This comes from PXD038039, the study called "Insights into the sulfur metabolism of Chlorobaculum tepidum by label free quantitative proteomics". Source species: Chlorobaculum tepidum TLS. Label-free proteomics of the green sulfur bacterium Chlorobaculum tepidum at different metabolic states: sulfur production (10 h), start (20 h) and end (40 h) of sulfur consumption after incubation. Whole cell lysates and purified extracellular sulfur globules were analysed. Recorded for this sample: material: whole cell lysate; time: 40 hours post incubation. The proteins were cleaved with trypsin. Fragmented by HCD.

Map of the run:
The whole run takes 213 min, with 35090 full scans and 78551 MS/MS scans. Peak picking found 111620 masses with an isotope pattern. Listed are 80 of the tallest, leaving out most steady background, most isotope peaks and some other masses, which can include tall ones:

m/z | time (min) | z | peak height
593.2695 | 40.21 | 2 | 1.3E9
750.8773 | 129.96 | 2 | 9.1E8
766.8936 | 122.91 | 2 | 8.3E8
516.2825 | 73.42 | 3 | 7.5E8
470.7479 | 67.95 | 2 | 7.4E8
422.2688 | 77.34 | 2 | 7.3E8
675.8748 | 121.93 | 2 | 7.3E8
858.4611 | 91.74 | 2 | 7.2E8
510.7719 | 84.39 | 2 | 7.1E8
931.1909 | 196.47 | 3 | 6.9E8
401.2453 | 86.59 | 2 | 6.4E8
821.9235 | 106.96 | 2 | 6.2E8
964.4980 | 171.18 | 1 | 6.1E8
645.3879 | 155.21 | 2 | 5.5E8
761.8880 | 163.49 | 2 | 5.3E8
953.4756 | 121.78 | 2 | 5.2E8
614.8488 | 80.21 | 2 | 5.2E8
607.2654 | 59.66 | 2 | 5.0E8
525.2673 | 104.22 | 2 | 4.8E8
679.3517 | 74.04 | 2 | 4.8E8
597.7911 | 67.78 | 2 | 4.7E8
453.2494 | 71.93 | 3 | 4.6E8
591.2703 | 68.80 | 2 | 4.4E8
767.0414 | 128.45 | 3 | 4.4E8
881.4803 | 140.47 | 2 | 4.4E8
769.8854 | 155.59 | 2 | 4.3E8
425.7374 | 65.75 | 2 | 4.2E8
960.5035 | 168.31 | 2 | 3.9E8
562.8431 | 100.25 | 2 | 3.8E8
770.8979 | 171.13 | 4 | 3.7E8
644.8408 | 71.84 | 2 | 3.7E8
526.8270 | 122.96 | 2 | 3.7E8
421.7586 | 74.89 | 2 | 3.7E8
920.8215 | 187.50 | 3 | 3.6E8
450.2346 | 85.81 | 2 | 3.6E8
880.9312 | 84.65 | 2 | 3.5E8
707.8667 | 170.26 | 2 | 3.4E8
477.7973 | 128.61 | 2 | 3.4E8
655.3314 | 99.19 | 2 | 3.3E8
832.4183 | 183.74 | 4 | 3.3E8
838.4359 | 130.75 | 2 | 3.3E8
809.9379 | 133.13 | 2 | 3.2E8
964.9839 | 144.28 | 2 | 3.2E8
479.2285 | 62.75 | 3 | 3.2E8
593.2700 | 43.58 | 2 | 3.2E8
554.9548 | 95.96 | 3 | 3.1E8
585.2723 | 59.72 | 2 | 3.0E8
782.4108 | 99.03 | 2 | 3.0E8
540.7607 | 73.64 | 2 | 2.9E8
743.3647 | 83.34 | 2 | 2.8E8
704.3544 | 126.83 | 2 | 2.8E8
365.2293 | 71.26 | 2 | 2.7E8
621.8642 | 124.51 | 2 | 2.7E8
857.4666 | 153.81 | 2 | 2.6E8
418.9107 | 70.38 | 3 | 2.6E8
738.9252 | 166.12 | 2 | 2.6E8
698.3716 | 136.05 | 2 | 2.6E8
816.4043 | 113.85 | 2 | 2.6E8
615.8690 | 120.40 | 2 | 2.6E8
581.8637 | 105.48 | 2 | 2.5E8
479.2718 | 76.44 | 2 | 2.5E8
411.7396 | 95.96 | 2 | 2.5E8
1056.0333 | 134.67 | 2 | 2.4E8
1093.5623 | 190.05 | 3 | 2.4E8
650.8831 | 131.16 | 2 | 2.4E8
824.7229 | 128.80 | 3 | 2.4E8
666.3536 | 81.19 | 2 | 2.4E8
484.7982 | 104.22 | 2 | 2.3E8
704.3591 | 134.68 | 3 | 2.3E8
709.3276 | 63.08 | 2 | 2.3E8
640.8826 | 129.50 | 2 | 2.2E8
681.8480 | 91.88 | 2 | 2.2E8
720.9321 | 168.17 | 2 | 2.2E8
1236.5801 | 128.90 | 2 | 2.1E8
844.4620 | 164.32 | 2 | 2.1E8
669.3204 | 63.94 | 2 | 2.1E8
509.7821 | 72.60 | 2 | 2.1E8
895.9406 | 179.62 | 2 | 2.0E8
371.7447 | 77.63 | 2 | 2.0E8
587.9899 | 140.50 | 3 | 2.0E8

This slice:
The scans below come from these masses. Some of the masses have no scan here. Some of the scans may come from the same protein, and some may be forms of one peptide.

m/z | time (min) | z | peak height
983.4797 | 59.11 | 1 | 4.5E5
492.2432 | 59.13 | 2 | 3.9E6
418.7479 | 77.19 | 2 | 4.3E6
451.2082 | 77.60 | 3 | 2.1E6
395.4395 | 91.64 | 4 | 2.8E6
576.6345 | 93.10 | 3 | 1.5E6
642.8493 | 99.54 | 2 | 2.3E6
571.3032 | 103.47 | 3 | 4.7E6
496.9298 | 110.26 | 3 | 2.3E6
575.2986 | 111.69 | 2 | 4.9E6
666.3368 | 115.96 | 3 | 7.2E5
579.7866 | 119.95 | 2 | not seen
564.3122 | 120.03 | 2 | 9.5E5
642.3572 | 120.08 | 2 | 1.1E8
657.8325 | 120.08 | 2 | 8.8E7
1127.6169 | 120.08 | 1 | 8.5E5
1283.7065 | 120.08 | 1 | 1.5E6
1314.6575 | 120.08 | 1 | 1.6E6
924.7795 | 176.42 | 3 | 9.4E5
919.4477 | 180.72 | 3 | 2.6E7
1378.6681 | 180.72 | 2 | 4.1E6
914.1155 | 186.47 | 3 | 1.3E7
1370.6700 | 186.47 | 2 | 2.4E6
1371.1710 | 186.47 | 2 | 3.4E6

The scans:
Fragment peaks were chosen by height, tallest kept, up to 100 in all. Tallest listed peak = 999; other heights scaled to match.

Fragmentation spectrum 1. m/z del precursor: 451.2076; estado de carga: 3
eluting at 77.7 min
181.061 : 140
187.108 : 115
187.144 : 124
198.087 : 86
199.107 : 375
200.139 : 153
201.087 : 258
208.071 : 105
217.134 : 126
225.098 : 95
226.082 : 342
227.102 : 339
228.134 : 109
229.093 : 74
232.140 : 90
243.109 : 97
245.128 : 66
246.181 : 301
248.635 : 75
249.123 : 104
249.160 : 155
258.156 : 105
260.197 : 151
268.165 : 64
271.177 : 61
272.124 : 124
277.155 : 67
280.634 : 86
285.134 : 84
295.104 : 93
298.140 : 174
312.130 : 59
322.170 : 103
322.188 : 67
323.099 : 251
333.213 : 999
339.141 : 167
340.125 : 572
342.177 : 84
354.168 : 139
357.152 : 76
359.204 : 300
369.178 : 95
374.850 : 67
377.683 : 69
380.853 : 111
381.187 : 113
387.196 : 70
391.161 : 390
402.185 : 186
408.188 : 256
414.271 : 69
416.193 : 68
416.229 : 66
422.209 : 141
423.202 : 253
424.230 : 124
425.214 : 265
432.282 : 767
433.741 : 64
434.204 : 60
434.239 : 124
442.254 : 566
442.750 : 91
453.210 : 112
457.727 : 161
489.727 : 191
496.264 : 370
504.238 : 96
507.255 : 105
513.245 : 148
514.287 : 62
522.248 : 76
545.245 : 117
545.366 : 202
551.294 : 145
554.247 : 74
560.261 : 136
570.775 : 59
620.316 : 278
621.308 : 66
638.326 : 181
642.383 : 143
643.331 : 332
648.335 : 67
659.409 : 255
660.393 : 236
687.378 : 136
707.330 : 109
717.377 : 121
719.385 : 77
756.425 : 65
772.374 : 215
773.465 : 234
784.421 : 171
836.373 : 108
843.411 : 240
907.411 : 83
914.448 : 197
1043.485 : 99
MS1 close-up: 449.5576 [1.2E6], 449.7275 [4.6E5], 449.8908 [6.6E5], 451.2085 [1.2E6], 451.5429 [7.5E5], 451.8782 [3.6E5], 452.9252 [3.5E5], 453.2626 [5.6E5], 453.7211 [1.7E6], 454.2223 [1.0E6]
Annotation: {"423.202": "y3", "560.261": "y4", "280.634": "y4^2+", "707.330": "y5", "354.168": "y5^2+", "836.373": "y6", "907.411": "y7", "489.727": "y8^2+", "554.247": "y9^2+", "402.185": "y10^3+", "245.128": "b2", "258.156": "y2-CH4SO", "359.204": "y3-CH4SO", "496.264": "y4-CH4SO", "248.635": "y4-CH4SO^2+", "272.124": "y4-NH3^2+", "643.331": "y5-CH4SO", "322.170": "y5-CH4SO^2+", "772.374": "y6-CH4SO", "843.411": "y7-CH4SO", "914.448": "y8-CH4SO", "457.727": "y8-CH4SO^2+", "1043.485": "y9-CH4SO", "522.248": "y9-CH4SO^2+", "545.245": "y9-H2O^2+", "217.134": "a2"}
Assignment: FPEAAEFHTM[Oxidation]R [high]
Source protein: Sulfite reductase, dissimilatory-type, alpha subunit (dsrA-1, Q8K5E9)

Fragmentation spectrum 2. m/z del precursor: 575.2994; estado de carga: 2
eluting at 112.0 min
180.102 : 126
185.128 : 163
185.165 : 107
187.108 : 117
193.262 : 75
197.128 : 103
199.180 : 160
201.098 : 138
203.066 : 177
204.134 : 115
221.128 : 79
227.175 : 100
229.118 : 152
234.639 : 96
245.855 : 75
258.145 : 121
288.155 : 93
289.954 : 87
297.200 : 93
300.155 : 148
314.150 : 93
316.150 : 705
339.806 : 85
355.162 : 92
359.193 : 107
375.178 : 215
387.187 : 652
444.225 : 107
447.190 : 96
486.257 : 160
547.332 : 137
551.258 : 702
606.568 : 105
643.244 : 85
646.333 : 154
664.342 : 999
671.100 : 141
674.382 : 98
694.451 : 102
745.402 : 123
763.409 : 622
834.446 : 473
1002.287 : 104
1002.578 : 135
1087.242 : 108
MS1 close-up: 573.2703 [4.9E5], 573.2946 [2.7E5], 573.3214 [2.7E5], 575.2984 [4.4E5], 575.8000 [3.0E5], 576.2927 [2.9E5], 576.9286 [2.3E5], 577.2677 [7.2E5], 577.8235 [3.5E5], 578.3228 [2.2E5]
Annotation: {"551.258": "y4", "664.342": "y5", "763.409": "y6", "834.446": "y7", "203.066": "b2", "316.150": "b3", "387.187": "b4", "486.257": "b5", "375.178": "y2-H2O", "646.333": "y5-H2O", "745.402": "y6-H2O", "288.155": "a3", "359.193": "a4", "185.128": "int(LA)", "229.118": "int(DL)", "300.155": "int(DLA)"}
Assignment: SDLAVIGTW[Dioxidation]R [high]
Source protein: Sulfite reductase, dissimilatory-type, alpha subunit (dsrA-1, Q8K5E9)

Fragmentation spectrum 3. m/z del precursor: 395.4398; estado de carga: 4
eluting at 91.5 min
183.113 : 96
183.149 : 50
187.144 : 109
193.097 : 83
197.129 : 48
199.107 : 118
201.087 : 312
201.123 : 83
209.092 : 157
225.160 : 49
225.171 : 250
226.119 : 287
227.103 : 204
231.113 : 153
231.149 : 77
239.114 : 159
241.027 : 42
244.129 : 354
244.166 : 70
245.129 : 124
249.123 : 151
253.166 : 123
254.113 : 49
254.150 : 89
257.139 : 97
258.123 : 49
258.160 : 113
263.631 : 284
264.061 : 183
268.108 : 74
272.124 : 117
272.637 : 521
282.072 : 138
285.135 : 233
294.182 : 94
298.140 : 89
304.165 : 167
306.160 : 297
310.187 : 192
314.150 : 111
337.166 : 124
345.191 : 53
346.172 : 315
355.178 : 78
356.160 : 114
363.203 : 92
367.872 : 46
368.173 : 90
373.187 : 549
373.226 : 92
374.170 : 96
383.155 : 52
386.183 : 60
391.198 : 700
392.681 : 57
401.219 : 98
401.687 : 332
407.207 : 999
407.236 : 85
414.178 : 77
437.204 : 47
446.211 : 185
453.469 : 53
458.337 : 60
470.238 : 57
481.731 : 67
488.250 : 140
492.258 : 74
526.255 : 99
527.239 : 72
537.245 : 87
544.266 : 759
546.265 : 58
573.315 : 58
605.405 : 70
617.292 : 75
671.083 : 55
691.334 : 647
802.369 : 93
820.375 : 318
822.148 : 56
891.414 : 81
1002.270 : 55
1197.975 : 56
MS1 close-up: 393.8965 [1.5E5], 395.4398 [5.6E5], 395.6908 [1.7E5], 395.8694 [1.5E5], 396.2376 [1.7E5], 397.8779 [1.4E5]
Annotation: {"306.160": "y2", "407.207": "y3", "544.266": "y4", "272.637": "y4^2+", "691.334": "y5", "346.172": "y5^2+", "820.375": "y6", "891.414": "y7", "446.211": "y7^2+", "481.731": "y8^2+", "244.129": "b2", "391.198": "b3", "488.250": "b4", "617.292": "b5", "526.255": "y4-H2O", "527.239": "y4-NH3", "263.631": "y4-H2O^2+", "337.166": "y5-H2O^2+", "802.369": "y6-H2O", "401.687": "y6-H2O^2+", "437.204": "y7-H2O^2+", "537.245": "y9-H2O^2+", "226.119": "b2-H2O", "227.103": "b2-NH3", "373.187": "b3-H2O", "374.170": "b3-NH3", "470.238": "b4-H2O", "363.203": "a3", "201.087": "int(EA)", "239.114": "int(HT)", "245.129": "int(FP)", "254.113": "int(EAA-H2O)", "257.139": "int(FH-CO)", "272.124": "int(EAA)", "285.135": "int(FH)", "298.140": "int(PEA)", "368.173": "int(FHT-H2O)", "373.226": "int(KFP)", "386.183": "int(FHT)", "414.178": "int(EFH)"}
Assignment: DKFPEAAEFHTMR [very high]
Source protein: Sulfite reductase, dissimilatory-type, alpha subunit (dsrA-1, Q8K5E9)

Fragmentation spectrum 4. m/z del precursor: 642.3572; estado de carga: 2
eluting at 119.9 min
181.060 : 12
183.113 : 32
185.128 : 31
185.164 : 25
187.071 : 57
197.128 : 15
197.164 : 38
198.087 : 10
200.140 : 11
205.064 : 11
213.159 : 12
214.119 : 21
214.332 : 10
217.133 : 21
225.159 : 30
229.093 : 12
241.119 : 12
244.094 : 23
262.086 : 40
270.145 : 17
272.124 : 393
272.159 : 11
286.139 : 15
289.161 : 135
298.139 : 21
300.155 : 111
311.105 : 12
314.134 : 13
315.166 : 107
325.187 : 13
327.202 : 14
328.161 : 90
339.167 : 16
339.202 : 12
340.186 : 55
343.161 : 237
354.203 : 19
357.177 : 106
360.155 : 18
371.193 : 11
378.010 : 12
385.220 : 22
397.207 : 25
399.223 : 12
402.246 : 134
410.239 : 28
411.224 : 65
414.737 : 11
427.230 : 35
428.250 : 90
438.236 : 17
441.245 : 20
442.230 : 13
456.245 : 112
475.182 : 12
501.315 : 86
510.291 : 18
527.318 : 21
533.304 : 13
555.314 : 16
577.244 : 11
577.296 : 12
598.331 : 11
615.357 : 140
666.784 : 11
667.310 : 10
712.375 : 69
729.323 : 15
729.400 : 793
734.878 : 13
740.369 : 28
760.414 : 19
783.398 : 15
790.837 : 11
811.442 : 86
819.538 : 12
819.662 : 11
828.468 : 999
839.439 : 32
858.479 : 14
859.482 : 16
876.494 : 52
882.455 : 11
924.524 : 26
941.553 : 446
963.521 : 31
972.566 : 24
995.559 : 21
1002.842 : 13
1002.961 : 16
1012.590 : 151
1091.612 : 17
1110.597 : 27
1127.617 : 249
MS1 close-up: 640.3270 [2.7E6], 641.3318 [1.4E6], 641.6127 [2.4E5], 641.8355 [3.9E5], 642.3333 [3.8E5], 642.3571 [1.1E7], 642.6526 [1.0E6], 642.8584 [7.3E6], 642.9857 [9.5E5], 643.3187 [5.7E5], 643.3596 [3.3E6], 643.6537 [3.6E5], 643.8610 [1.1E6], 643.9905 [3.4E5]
Annotation: {"289.161": "y2", "402.246": "y3", "501.315": "y4", "615.357": "y5", "729.400": "y6", "828.468": "y7", "414.737": "y7^2+", "941.553": "y8", "1012.590": "y9", "1127.617": "y10", "272.124": "b3", "343.161": "b4", "456.245": "b5", "555.314": "b6", "783.398": "b8", "995.559": "b10", "385.220": "y3-NH3", "598.331": "y5-NH3", "712.375": "y6-NH3", "811.442": "y7-NH3", "924.524": "y8-NH3", "1110.597": "y10-NH3", "438.236": "b5-H2O", "315.166": "a4", "428.250": "a5", "527.318": "a6", "185.128": "int(AL)", "185.164": "int(LV-CO)", "187.071": "int(DA)", "213.159": "int(LV)", "214.119": "int(VN)", "229.093": "int(NN)", "286.139": "int(VDA)", "300.155": "int(DAL)", "327.202": "int(LVN)", "328.161": "int(VNN)", "399.223": "int(VDAL)", "427.230": "int(VNNV)", "441.245": "int(LVNN)"}
Assignment: GVDALVNNVINR [very high]
Source protein: Sulfite reductase, dissimilatory-type, alpha subunit (dsrA-1, Q8K5E9)

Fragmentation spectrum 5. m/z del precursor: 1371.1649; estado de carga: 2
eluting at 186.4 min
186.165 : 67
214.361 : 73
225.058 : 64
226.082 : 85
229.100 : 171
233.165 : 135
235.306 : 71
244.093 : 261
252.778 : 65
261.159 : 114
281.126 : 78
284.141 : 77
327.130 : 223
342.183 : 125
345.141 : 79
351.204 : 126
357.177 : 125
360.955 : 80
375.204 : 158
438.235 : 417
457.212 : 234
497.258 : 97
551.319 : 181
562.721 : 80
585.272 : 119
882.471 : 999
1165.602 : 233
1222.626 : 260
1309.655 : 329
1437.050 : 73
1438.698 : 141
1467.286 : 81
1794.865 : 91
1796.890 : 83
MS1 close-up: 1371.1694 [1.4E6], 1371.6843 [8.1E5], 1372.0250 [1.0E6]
Annotation: {"351.204": "y3", "438.235": "y4", "551.319": "y5", "882.471": "y8", "1165.602": "y10", "1222.626": "y11", "1309.655": "y12", "1438.698": "y13", "1794.865": "y16", "261.159": "b2", "375.204": "b3", "233.165": "a2", "226.082": "int(NE-H2O)", "229.100": "int(PM)", "244.093": "int(NE)", "284.141": "int(PW)", "327.130": "int(NET-H2O)", "342.183": "int(PML)", "345.141": "int(NET)", "357.177": "int(LNE)", "457.212": "int(PMLD)", "585.272": "int(PMLDQ)"}
Assignment: FLNETPMLDQLESGPWPSFISGFK at M+1 [moderate]; else FLN[Deamidated]ETPMLDQLESGPWPSFISGFK [very low]
Either deamidation, or the instrument picked a heavier isotope.
Source protein: Sulfite reductase, dissimilatory-type, alpha subunit (dsrA-1, Q8K5E9)

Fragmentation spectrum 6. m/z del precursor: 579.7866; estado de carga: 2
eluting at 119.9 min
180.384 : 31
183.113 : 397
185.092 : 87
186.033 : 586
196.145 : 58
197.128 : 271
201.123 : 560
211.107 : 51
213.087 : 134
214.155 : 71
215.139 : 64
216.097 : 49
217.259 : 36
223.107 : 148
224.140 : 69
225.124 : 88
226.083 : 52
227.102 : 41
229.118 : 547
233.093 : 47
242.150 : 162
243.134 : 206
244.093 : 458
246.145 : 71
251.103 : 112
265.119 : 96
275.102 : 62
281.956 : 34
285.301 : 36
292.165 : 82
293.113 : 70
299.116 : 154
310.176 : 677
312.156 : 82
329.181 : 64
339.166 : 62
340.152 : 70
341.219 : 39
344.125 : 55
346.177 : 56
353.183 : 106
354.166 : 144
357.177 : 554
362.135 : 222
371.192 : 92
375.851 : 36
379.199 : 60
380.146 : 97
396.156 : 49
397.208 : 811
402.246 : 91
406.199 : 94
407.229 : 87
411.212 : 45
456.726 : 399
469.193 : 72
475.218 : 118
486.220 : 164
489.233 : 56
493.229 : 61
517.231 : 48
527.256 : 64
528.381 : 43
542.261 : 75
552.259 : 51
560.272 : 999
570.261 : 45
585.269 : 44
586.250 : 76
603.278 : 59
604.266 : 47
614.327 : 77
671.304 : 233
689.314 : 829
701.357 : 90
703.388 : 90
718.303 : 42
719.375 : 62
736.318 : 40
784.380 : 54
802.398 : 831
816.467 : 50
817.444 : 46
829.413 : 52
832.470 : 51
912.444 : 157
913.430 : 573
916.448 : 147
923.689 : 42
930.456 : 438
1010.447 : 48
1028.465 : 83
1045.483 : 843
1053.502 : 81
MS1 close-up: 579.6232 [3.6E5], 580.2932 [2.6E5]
Annotation: {"310.176": "y2", "397.208": "y3", "560.272": "y4", "689.314": "y5", "802.398": "y6", "930.456": "y7", "1045.483": "y8", "229.118": "b2", "357.177": "b3", "292.165": "y2-H2O", "379.199": "y3-H2O", "542.261": "y4-H2O", "671.304": "y5-H2O", "784.380": "y6-H2O", "912.444": "y7-H2O", "913.430": "y7-NH3", "456.726": "y7-H2O^2+", "1028.465": "y8-NH3", "211.107": "b2-H2O", "339.166": "b3-H2O", "340.152": "b3-NH3", "201.123": "a2", "329.181": "a3", "214.155": "int(QL-CO)", "215.139": "int(LE-CO)", "216.097": "int(DQ-CO)", "223.107": "int(YS-CO)", "225.124": "int(LE-H2O)", "233.093": "int(YS-H2O)", "242.150": "int(QL)", "243.134": "int(LE)", "244.093": "int(DQ)", "251.103": "int(YS)", "265.119": "int(EY-CO)", "275.102": "int(EY-H2O)", "293.113": "int(EY)", "353.183": "int(QLE-H2O)", "362.135": "int(EYS-H2O)", "371.192": "int(QLE)", "380.146": "int(EYS)", "406.199": "int(LEY)", "486.220": "int(DQLE)", "493.229": "int(LEYS)"}
Assignment: LDQLEYSYK [very high]
Source protein: Sulfite reductase, dissimilatory-type, alpha subunit (dsrA-1, Q8K5E9)

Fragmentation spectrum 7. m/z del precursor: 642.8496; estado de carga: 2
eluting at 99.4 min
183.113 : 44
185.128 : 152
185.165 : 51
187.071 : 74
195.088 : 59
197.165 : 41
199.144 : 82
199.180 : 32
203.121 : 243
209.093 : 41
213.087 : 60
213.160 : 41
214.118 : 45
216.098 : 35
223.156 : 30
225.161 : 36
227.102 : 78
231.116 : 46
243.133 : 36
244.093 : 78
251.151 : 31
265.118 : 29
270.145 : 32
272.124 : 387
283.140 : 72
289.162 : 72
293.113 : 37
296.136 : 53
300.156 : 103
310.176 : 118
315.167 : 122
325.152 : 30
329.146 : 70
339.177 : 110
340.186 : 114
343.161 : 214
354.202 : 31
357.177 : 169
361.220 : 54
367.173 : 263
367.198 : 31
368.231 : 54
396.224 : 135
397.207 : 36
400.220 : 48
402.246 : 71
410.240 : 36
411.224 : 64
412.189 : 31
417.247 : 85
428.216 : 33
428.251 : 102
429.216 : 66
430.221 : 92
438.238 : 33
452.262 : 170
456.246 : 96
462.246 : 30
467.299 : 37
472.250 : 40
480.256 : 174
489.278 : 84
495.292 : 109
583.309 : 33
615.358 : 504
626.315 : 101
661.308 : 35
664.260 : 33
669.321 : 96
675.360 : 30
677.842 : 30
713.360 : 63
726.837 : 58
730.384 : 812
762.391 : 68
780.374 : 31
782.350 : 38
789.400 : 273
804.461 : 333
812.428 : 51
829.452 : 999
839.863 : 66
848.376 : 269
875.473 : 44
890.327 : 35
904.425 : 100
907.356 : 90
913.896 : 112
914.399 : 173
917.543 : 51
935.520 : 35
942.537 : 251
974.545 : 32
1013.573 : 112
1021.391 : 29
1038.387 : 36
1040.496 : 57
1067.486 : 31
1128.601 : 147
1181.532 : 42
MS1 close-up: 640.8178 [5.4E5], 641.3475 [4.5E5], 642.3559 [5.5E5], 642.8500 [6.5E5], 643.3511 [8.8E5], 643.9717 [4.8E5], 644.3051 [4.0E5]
Against scan 4, this peptide measures about 0.98 Da heavier. Recurring here: scan 4's b3, b4, b5, y2, y3 and y5. Moved by the same mass: that scan's y6 to 730.384, y7 to 829.452, y8 to 942.537, y9 to 1013.573, y10 to 1128.601.
Annotation: {"289.162": "y2", "402.246": "y3", "615.358": "y5", "730.384": "y6", "829.452": "y7", "942.537": "y8", "1013.573": "y9", "1128.601": "y10", "272.124": "b3", "343.161": "b4", "456.246": "b5", "713.360": "y6-NH3", "812.428": "y7-NH3", "325.152": "b4-H2O", "438.238": "b5-H2O", "315.167": "a4", "428.251": "a5", "300.156": "int(DAL)", "329.146": "int(VN[Deamidated]N)", "428.216": "int(VN[Deamidated]NV)"}
Assignment: GVDALVN[Deamidated]NVINR [very high]
Source protein: Sulfite reductase, dissimilatory-type, alpha subunit (dsrA-1, Q8K5E9)

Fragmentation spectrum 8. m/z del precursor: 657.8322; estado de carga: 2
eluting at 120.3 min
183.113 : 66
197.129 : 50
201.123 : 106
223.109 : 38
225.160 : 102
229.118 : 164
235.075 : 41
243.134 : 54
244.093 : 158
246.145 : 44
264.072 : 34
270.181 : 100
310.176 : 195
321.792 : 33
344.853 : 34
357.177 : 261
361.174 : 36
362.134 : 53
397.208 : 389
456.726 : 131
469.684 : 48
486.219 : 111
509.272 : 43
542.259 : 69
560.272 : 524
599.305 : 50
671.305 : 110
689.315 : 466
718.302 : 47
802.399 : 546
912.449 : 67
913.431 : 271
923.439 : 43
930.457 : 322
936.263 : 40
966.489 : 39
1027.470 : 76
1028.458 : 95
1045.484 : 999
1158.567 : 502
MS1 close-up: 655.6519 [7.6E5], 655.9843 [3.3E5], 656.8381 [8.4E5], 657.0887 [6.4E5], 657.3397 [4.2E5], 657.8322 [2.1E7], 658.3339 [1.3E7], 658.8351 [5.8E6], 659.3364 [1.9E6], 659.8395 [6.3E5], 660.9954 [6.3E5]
Relative to scan 6, the neutral mass is about 156.09 Da heavier. Shared peaks include that scan's y2, y3, y4, y5, y6, y7 and y8.
Annotation: {"310.176": "y2", "397.208": "y3", "560.272": "y4", "689.315": "y5", "802.399": "y6", "930.457": "y7", "1045.484": "y8", "1158.567": "y9", "270.181": "b3", "542.259": "y4-H2O", "671.305": "y5-H2O", "912.449": "y7-H2O", "913.431": "y7-NH3", "456.726": "y7-H2O^2+", "1027.470": "y8-H2O", "1028.458": "y8-NH3", "201.123": "int(LD-CO)", "229.118": "int(LD)", "243.134": "int(LE)", "244.093": "int(DQ)", "357.177": "int(LDQ)", "486.219": "int(DQLE)"}
Assignment: GVLDQLEYSYK [very high]
Source protein: Sulfite reductase, dissimilatory-type, alpha subunit (dsrA-1, Q8K5E9)

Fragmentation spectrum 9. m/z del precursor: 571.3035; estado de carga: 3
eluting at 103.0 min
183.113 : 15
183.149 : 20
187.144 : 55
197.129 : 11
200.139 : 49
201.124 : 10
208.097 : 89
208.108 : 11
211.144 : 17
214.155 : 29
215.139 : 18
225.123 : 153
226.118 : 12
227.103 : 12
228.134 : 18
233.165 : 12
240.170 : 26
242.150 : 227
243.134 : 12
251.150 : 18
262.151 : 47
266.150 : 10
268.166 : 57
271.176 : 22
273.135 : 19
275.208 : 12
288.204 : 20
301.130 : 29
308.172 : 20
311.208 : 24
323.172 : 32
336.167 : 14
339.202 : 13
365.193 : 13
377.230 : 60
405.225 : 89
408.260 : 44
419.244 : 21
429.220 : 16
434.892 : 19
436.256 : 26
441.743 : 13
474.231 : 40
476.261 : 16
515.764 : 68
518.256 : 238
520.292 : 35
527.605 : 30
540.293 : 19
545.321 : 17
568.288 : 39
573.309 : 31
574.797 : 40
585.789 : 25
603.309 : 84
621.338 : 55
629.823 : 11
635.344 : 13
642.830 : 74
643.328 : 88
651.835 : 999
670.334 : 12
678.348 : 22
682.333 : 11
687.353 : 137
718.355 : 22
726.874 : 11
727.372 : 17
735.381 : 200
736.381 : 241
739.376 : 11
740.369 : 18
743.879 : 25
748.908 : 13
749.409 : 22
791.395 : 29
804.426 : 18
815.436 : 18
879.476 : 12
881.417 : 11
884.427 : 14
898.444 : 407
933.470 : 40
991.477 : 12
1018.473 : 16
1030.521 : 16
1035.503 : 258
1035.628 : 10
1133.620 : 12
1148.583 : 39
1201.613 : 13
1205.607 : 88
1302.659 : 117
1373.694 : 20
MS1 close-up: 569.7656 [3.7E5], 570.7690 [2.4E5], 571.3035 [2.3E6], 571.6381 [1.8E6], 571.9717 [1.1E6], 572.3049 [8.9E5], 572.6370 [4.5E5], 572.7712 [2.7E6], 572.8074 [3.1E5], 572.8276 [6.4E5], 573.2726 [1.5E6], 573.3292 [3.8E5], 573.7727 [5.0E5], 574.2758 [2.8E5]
Annotation: {"288.204": "y2", "419.244": "y3", "520.292": "y4", "621.338": "y5", "735.381": "y6", "898.444": "y7", "1035.503": "y8", "518.256": "y8^2+", "1148.583": "y9", "574.797": "y9^2+", "1205.607": "y10", "603.309": "y10^2+", "1302.659": "y11", "651.835": "y11^2+", "1373.694": "y12", "687.353": "y12^2+", "242.150": "b2", "339.202": "b3", "271.176": "y2-NH3", "718.355": "y6-NH3", "881.417": "y7-NH3", "1018.473": "y8-NH3", "642.830": "y11-H2O^2+", "643.328": "y11-NH3^2+", "678.348": "y12-H2O^2+", "726.874": "y13-H2O^2+", "727.372": "y13-NH3^2+", "791.395": "y14-NH3^2+", "225.123": "b2-NH3", "214.155": "a2", "311.208": "a3", "226.118": "int(QP)", "251.150": "int(LH)", "266.150": "int(PAP)", "268.166": "int(PGL)", "273.135": "int(HY-CO)", "301.130": "int(HY)", "308.172": "int(GLH)", "323.172": "int(PAPG)", "405.225": "int(PGLH)", "436.256": "int(PAPGL)", "568.288": "int(PGLHY)", "682.333": "int(PGLHYN)"}
Assignment: IQPAPGLHYNTTMLR [very high]
Source protein: Sulfite reductase, dissimilatory-type, alpha subunit (dsrA-1, Q8K5E9)

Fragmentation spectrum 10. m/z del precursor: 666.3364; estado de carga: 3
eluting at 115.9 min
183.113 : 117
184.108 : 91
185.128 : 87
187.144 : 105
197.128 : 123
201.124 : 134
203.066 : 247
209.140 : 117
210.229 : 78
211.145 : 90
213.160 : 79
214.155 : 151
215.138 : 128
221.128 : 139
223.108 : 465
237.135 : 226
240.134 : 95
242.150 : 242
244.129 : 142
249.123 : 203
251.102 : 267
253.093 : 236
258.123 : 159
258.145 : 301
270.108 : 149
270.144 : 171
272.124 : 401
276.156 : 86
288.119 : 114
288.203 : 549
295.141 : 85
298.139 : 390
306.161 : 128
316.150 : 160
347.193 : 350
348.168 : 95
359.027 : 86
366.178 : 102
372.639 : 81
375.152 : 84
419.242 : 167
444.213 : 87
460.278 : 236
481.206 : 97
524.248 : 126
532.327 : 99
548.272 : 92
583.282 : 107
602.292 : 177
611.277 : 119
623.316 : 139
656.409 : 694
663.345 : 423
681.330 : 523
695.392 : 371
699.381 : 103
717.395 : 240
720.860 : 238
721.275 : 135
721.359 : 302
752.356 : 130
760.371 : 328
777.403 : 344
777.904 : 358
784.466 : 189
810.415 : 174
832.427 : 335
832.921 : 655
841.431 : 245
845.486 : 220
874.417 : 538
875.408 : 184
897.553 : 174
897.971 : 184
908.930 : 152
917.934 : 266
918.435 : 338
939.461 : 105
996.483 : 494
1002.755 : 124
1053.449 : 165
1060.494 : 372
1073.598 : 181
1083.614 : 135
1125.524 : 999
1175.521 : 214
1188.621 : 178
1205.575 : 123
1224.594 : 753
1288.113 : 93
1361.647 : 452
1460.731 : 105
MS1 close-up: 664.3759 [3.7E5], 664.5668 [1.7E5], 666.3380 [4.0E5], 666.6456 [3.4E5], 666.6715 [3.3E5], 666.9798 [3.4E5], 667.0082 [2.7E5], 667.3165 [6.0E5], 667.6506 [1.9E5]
Annotation: {"276.156": "y2", "347.193": "y3", "460.278": "y4", "717.395": "y6", "845.486": "y7", "1073.598": "y9", "1188.621": "y10", "663.345": "y11^2+", "720.860": "y12^2+", "777.403": "y13^2+", "841.431": "y14^2+", "897.971": "y15^2+", "203.066": "b2", "316.150": "b3", "444.213": "b4", "1053.449": "b9", "258.145": "y2-H2O", "699.381": "y6-H2O", "832.427": "y14-H2O^2+", "832.921": "y14-NH3^2+", "298.139": "b3-H2O", "760.371": "b13-H2O^2+", "366.178": "int(IDH)", "481.206": "int(IDHD)", "721.359": "y12^2+ isotope", "777.904": "y13^2+ isotope"}
Assignment: DSIQIDHDEVKAWIAEK [very high]
Source protein: Sulfite reductase, dissimilatory-type, alpha subunit (dsrA-1, Q8K5E9)
Probable second peptide in the scan: YSGTEVHVEGEDYLIMR, 3+, precursor 666.65. Ions: b2 251.102, y2 306.161, y3 419.242, y4 532.327, y5 695.392, y6 810.415, y7 939.461, y8 996.483, y9 1125.524, y10 1224.594, y11 1361.647

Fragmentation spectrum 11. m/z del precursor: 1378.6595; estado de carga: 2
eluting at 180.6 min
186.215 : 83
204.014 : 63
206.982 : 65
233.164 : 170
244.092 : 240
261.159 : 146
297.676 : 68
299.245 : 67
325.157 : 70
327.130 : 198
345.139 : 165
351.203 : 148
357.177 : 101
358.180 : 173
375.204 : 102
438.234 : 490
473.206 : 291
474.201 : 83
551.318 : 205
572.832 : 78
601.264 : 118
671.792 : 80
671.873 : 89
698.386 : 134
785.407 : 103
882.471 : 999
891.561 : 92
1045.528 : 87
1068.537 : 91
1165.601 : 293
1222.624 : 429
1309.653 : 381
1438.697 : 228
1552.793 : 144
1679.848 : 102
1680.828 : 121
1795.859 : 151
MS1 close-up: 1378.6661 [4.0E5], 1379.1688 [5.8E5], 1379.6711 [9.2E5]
Annotation: {"351.203": "y3", "438.234": "y4", "551.318": "y5", "698.386": "y6", "882.471": "y8", "1165.601": "y10", "1222.624": "y11", "1309.653": "y12", "1438.697": "y13", "1679.848": "y15", "261.159": "b2", "375.204": "b3", "358.180": "b3-NH3", "233.164": "a2", "244.092": "int(NE)", "327.130": "int(NET-H2O)", "345.139": "int(NET)", "357.177": "int(LNE)", "473.206": "int(PM[Oxidation]LD)", "601.264": "int(PM[Oxidation]LDQ)"}
Assignment: FLNETPM[Oxidation]LDQLESGPWPSFISGFK [high]
Source protein: Sulfite reductase, dissimilatory-type, alpha subunit (dsrA-1, Q8K5E9)

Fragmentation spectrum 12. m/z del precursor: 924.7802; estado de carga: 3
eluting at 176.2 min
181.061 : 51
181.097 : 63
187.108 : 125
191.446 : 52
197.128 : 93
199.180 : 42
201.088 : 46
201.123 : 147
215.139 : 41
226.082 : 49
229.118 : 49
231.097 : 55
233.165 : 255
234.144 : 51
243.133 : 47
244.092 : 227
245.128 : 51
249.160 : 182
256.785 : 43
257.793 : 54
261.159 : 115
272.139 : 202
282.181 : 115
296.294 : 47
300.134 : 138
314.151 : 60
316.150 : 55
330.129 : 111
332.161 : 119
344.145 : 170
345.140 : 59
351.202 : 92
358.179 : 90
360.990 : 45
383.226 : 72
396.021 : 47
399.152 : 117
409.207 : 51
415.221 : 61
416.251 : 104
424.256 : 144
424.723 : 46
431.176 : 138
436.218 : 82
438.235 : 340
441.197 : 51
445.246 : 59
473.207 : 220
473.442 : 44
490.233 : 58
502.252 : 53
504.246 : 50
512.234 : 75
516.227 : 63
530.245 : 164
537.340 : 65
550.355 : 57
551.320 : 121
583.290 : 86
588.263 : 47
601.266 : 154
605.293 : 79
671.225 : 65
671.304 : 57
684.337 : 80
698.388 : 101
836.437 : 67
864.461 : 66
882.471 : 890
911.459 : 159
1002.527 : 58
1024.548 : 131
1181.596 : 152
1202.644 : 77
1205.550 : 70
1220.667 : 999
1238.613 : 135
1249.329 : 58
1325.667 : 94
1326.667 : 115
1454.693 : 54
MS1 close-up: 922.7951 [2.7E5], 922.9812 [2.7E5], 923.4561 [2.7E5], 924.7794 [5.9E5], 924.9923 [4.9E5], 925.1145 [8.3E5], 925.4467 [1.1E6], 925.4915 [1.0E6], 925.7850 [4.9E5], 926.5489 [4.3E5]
Relative to scan 11, this peptide measures about 16.01 Da heavier. Shared peaks include scan 11's b2, y3, y4, y5, y6 and y8. Shifted by that mass: that scan's y10 to 1181.596, y11 to 1238.613, y13 to 1454.693.
Annotation: {"351.202": "y3", "438.235": "y4", "551.320": "y5", "698.388": "y6", "882.471": "y8", "1181.596": "y10", "1238.613": "y11", "1454.693": "y13", "261.159": "b2", "504.246": "b4", "605.293": "b5", "1205.550": "b10", "864.461": "y8-H2O", "358.179": "b3-NH3", "588.263": "b5-NH3", "684.337": "b6-H2O", "233.165": "a2", "314.151": "int(PSF-H2O)", "332.161": "int(PSF)", "345.140": "int(NET)", "445.246": "int(PSFI)", "473.207": "int(PM[Oxidation]LD)", "601.266": "int(PM[Oxidation]LDQ)"}
Assignment: FLNETPM[Oxidation]LDQLESGPW[Oxidation]PSFISGFK [moderate]
Source protein: Sulfite reductase, dissimilatory-type, alpha subunit (dsrA-1, Q8K5E9), if the peptide is right

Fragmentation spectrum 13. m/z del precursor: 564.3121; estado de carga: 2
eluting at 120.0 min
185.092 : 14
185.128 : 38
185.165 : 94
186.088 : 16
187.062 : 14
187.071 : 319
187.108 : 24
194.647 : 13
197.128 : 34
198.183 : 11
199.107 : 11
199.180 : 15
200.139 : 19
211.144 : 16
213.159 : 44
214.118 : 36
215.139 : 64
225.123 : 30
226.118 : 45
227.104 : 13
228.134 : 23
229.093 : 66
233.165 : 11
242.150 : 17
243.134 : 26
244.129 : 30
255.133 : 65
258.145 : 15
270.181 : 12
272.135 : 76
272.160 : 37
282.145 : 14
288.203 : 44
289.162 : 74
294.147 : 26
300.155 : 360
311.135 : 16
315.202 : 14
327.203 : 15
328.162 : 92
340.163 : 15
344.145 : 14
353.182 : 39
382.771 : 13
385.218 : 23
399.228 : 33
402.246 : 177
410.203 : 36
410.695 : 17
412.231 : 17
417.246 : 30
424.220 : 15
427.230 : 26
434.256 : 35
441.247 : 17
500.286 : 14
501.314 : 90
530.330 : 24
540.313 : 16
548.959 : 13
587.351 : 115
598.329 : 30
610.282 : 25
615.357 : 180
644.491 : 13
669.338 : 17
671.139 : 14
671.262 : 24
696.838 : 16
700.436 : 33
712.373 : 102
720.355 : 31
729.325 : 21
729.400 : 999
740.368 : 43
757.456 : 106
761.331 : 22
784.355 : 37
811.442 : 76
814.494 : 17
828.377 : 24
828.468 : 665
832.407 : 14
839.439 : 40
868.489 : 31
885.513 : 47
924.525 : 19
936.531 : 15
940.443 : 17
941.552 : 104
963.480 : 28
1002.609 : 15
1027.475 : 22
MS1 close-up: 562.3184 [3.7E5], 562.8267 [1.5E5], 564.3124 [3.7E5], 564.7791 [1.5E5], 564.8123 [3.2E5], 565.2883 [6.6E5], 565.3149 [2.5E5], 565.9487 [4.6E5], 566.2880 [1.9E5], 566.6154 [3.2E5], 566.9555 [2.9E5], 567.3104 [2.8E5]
Relative to scan 4, the neutral mass is about 156.09 Da lighter. The peaks in common include scan 4's y2, y3, y4, y5, y6, y7 and y8. Shifted by that mass: scan 4's b4 to 187.071 (b2 here), b5 to 300.155 (b3 here), b6 to 399.228 (b4 here).
Annotation: {"289.162": "y2", "402.246": "y3", "501.314": "y4", "615.357": "y5", "729.400": "y6", "828.468": "y7", "941.552": "y8", "187.071": "b2", "300.155": "b3", "399.228": "b4", "272.135": "y2-NH3", "385.218": "y3-NH3", "598.329": "y5-NH3", "712.373": "y6-NH3", "811.442": "y7-NH3", "924.525": "y8-NH3", "282.145": "b3-H2O", "610.282": "b6-NH3", "272.160": "a3", "185.128": "int(AL)", "185.165": "int(LV-CO)", "200.139": "int(IN-CO)", "213.159": "int(LV)", "214.118": "int(VN)", "228.134": "int(IN)", "229.093": "int(NN)", "327.203": "int(LVN)", "328.162": "int(VNN)", "427.230": "int(VNNV)", "441.247": "int(LVNN)"}
Assignment: DALVNNVINR [very high]
Source protein: Sulfite reductase, dissimilatory-type, alpha subunit (dsrA-1, Q8K5E9)

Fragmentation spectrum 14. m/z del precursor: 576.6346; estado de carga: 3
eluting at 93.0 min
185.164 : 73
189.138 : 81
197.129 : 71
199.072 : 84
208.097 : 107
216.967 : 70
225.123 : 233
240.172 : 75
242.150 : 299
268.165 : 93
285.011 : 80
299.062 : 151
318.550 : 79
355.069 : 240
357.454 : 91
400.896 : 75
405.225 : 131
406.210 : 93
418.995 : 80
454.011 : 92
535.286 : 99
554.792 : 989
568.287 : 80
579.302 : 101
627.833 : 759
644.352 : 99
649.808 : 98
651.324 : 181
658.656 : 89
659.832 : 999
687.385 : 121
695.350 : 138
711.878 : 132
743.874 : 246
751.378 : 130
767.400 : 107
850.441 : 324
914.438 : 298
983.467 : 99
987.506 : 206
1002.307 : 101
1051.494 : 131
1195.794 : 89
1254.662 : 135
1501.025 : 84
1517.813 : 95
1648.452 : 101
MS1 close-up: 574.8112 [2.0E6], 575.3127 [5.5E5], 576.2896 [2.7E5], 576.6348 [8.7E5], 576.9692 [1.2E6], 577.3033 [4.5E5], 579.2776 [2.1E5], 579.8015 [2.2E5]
Compared with scan 9, the neutral mass is about 15.99 Da heavier. Shared peaks include that scan's b2. Moved by the same mass, divided by the ion's charge: that scan's y6 to 751.378, y7 to 914.438, y8 to 1051.494, y11^2+ to 659.832, y12^2+ to 695.350.
Annotation: {"751.378": "y6", "914.438": "y7", "1051.494": "y8", "659.832": "y11^2+", "695.350": "y12^2+", "743.874": "y13^2+", "242.150": "b2", "850.441": "y7-CH4SO", "987.506": "y8-CH4SO", "1254.662": "y11-CH4SO", "627.833": "y11-CH4SO^2+", "651.324": "y11-NH3^2+", "711.878": "y13-CH4SO^2+", "225.123": "b2-NH3", "268.165": "int(PGL)", "405.225": "int(PGLH)", "568.287": "int(PGLHY)"}
Assignment: IQPAPGLHYNTTM[Oxidation]LR [high]
Source protein: Sulfite reductase, dissimilatory-type, alpha subunit (dsrA-1, Q8K5E9)

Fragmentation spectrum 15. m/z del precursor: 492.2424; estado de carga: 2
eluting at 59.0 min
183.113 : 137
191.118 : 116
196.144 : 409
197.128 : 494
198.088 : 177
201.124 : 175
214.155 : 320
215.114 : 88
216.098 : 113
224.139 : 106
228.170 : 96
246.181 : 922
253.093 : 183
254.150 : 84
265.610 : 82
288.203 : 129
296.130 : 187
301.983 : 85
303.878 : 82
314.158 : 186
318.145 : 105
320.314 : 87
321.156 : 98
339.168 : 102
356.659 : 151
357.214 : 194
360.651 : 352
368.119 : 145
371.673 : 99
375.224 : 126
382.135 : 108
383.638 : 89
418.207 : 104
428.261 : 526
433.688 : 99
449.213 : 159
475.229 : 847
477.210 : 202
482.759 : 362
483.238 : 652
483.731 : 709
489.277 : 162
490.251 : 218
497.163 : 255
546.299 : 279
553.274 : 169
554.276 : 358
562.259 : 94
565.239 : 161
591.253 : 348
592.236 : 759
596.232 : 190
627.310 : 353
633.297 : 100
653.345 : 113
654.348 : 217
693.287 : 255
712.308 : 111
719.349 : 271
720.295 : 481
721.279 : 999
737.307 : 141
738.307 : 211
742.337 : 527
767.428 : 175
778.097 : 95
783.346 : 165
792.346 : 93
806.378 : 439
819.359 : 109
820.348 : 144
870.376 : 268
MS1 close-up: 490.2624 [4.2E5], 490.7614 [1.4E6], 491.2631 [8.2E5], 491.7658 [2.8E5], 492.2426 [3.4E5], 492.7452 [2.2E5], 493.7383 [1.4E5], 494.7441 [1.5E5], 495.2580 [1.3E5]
Annotation: {"246.181": "y2", "375.224": "y3", "490.251": "y4", "627.310": "y5", "314.158": "y5^2+", "742.337": "y6", "371.673": "y6^2+", "738.307": "b6", "228.170": "y2-H2O", "357.214": "y3-H2O", "224.139": "b2-H2O", "339.168": "b3-H2O", "477.210": "b4-NH3", "591.253": "b5-H2O", "592.236": "b5-NH3", "296.130": "b5-H2O^2+", "720.295": "b6-H2O", "721.279": "b6-NH3", "360.651": "b6-H2O^2+", "819.359": "b7-H2O", "820.348": "b7-NH3", "214.155": "a2", "483.238": "precursor-H2O^2+", "483.731": "precursor-NH3^2+", "253.093": "int(DH)", "368.119": "int(DHD)", "382.135": "int(HDE)", "497.163": "int(DHDE)"}
Assignment: QIDHDEVK [very high]
Source protein: Sulfite reductase, dissimilatory-type, alpha subunit (dsrA-1, Q8K5E9)

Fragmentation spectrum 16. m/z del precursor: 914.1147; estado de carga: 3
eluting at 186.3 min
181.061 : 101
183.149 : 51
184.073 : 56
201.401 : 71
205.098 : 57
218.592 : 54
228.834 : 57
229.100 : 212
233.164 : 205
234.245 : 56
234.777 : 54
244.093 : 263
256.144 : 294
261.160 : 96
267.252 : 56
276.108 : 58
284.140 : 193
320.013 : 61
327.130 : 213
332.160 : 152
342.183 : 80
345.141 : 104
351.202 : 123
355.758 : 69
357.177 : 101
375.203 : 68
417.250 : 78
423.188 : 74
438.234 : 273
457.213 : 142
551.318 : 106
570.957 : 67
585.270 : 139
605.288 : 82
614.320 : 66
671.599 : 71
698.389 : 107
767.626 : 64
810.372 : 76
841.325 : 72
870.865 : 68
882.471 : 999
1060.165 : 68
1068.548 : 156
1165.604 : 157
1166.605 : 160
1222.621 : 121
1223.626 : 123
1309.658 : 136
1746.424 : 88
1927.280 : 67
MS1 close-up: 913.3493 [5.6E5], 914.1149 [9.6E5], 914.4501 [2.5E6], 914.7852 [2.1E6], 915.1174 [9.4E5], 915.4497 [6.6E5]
Relative to scan 11, this peptide measures about 15.98 Da lighter. Recurring here: that scan's y3, y4, y5, y6, y8, y10, y11 and y12.
Annotation: {"351.202": "y3", "438.234": "y4", "551.318": "y5", "698.389": "y6", "882.471": "y8", "1068.548": "y9", "1165.604": "y10", "1222.621": "y11", "1309.658": "y12", "261.160": "b2", "375.203": "b3", "605.288": "b5", "233.164": "a2", "205.098": "int(GF)", "229.100": "int(PM)", "244.093": "int(NE)", "256.144": "int(PW-CO)", "284.140": "int(PW)", "327.130": "int(NET-H2O)", "332.160": "int(PSF)", "342.183": "int(PML)", "345.141": "int(NET)", "357.177": "int(LNE)", "457.213": "int(PMLD)", "585.270": "int(PMLDQ)", "1166.605": "y10 isotope", "1223.626": "y11 isotope"}
Assignment: FLNETPMLDQLESGPWPSFISGFK [very high]
Source protein: Sulfite reductase, dissimilatory-type, alpha subunit (dsrA-1, Q8K5E9)

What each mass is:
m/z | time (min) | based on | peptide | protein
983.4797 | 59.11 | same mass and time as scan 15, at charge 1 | QIDHDEVK | dsrA-1
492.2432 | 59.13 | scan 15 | QIDHDEVK | dsrA-1
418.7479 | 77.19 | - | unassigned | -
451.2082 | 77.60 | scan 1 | FPEAAEFHTM[Oxidation]R | dsrA-1
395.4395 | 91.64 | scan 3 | DKFPEAAEFHTMR | dsrA-1
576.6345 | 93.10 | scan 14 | IQPAPGLHYNTTM[Oxidation]LR | dsrA-1
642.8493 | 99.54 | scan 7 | GVDALVN[Deamidated]NVINR | dsrA-1
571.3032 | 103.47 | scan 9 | IQPAPGLHYNTTMLR | dsrA-1
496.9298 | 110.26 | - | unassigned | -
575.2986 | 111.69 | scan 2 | SDLAVIGTW[Dioxidation]R | dsrA-1
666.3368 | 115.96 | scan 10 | DSIQIDHDEVKAWIAEK | dsrA-1
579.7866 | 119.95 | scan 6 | LDQLEYSYK | dsrA-1
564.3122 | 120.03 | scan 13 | DALVNNVINR | dsrA-1
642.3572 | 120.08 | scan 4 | GVDALVNNVINR | dsrA-1
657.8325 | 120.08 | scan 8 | GVLDQLEYSYK | dsrA-1
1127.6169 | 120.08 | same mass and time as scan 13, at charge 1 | DALVNNVINR | dsrA-1
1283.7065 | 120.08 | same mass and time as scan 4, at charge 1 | GVDALVNNVINR | dsrA-1
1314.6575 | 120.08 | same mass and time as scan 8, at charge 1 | GVLDQLEYSYK | dsrA-1
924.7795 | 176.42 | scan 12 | FLNETPM[Oxidation]LDQLESGPW[Oxidation]PSFISGFK (uncertain) | dsrA-1, if the peptide is right
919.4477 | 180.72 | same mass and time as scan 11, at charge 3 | FLNETPM[Oxidation]LDQLESGPWPSFISGFK | dsrA-1
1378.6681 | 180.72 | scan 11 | FLNETPM[Oxidation]LDQLESGPWPSFISGFK | dsrA-1
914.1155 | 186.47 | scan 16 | FLNETPMLDQLESGPWPSFISGFK | dsrA-1
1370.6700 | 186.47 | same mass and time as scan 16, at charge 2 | FLNETPMLDQLESGPWPSFISGFK | dsrA-1
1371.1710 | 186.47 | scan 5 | FLNETPMLDQLESGPWPSFISGFK at M+1 (uncertain) | dsrA-1

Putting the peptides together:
- Scans 1, 2, 3, 4, 5, 6, 7, 8, 9, 10, 11, 13, 14, 15 and 16: 11 peptides of Sulfite reductase, dissimilatory-type, alpha subunit (dsrA-1, Q8K5E9). These scans cover residues 25-48, 61-71, 100-127 and 242-280 of its 416 residues. Scan 12 may belong here too.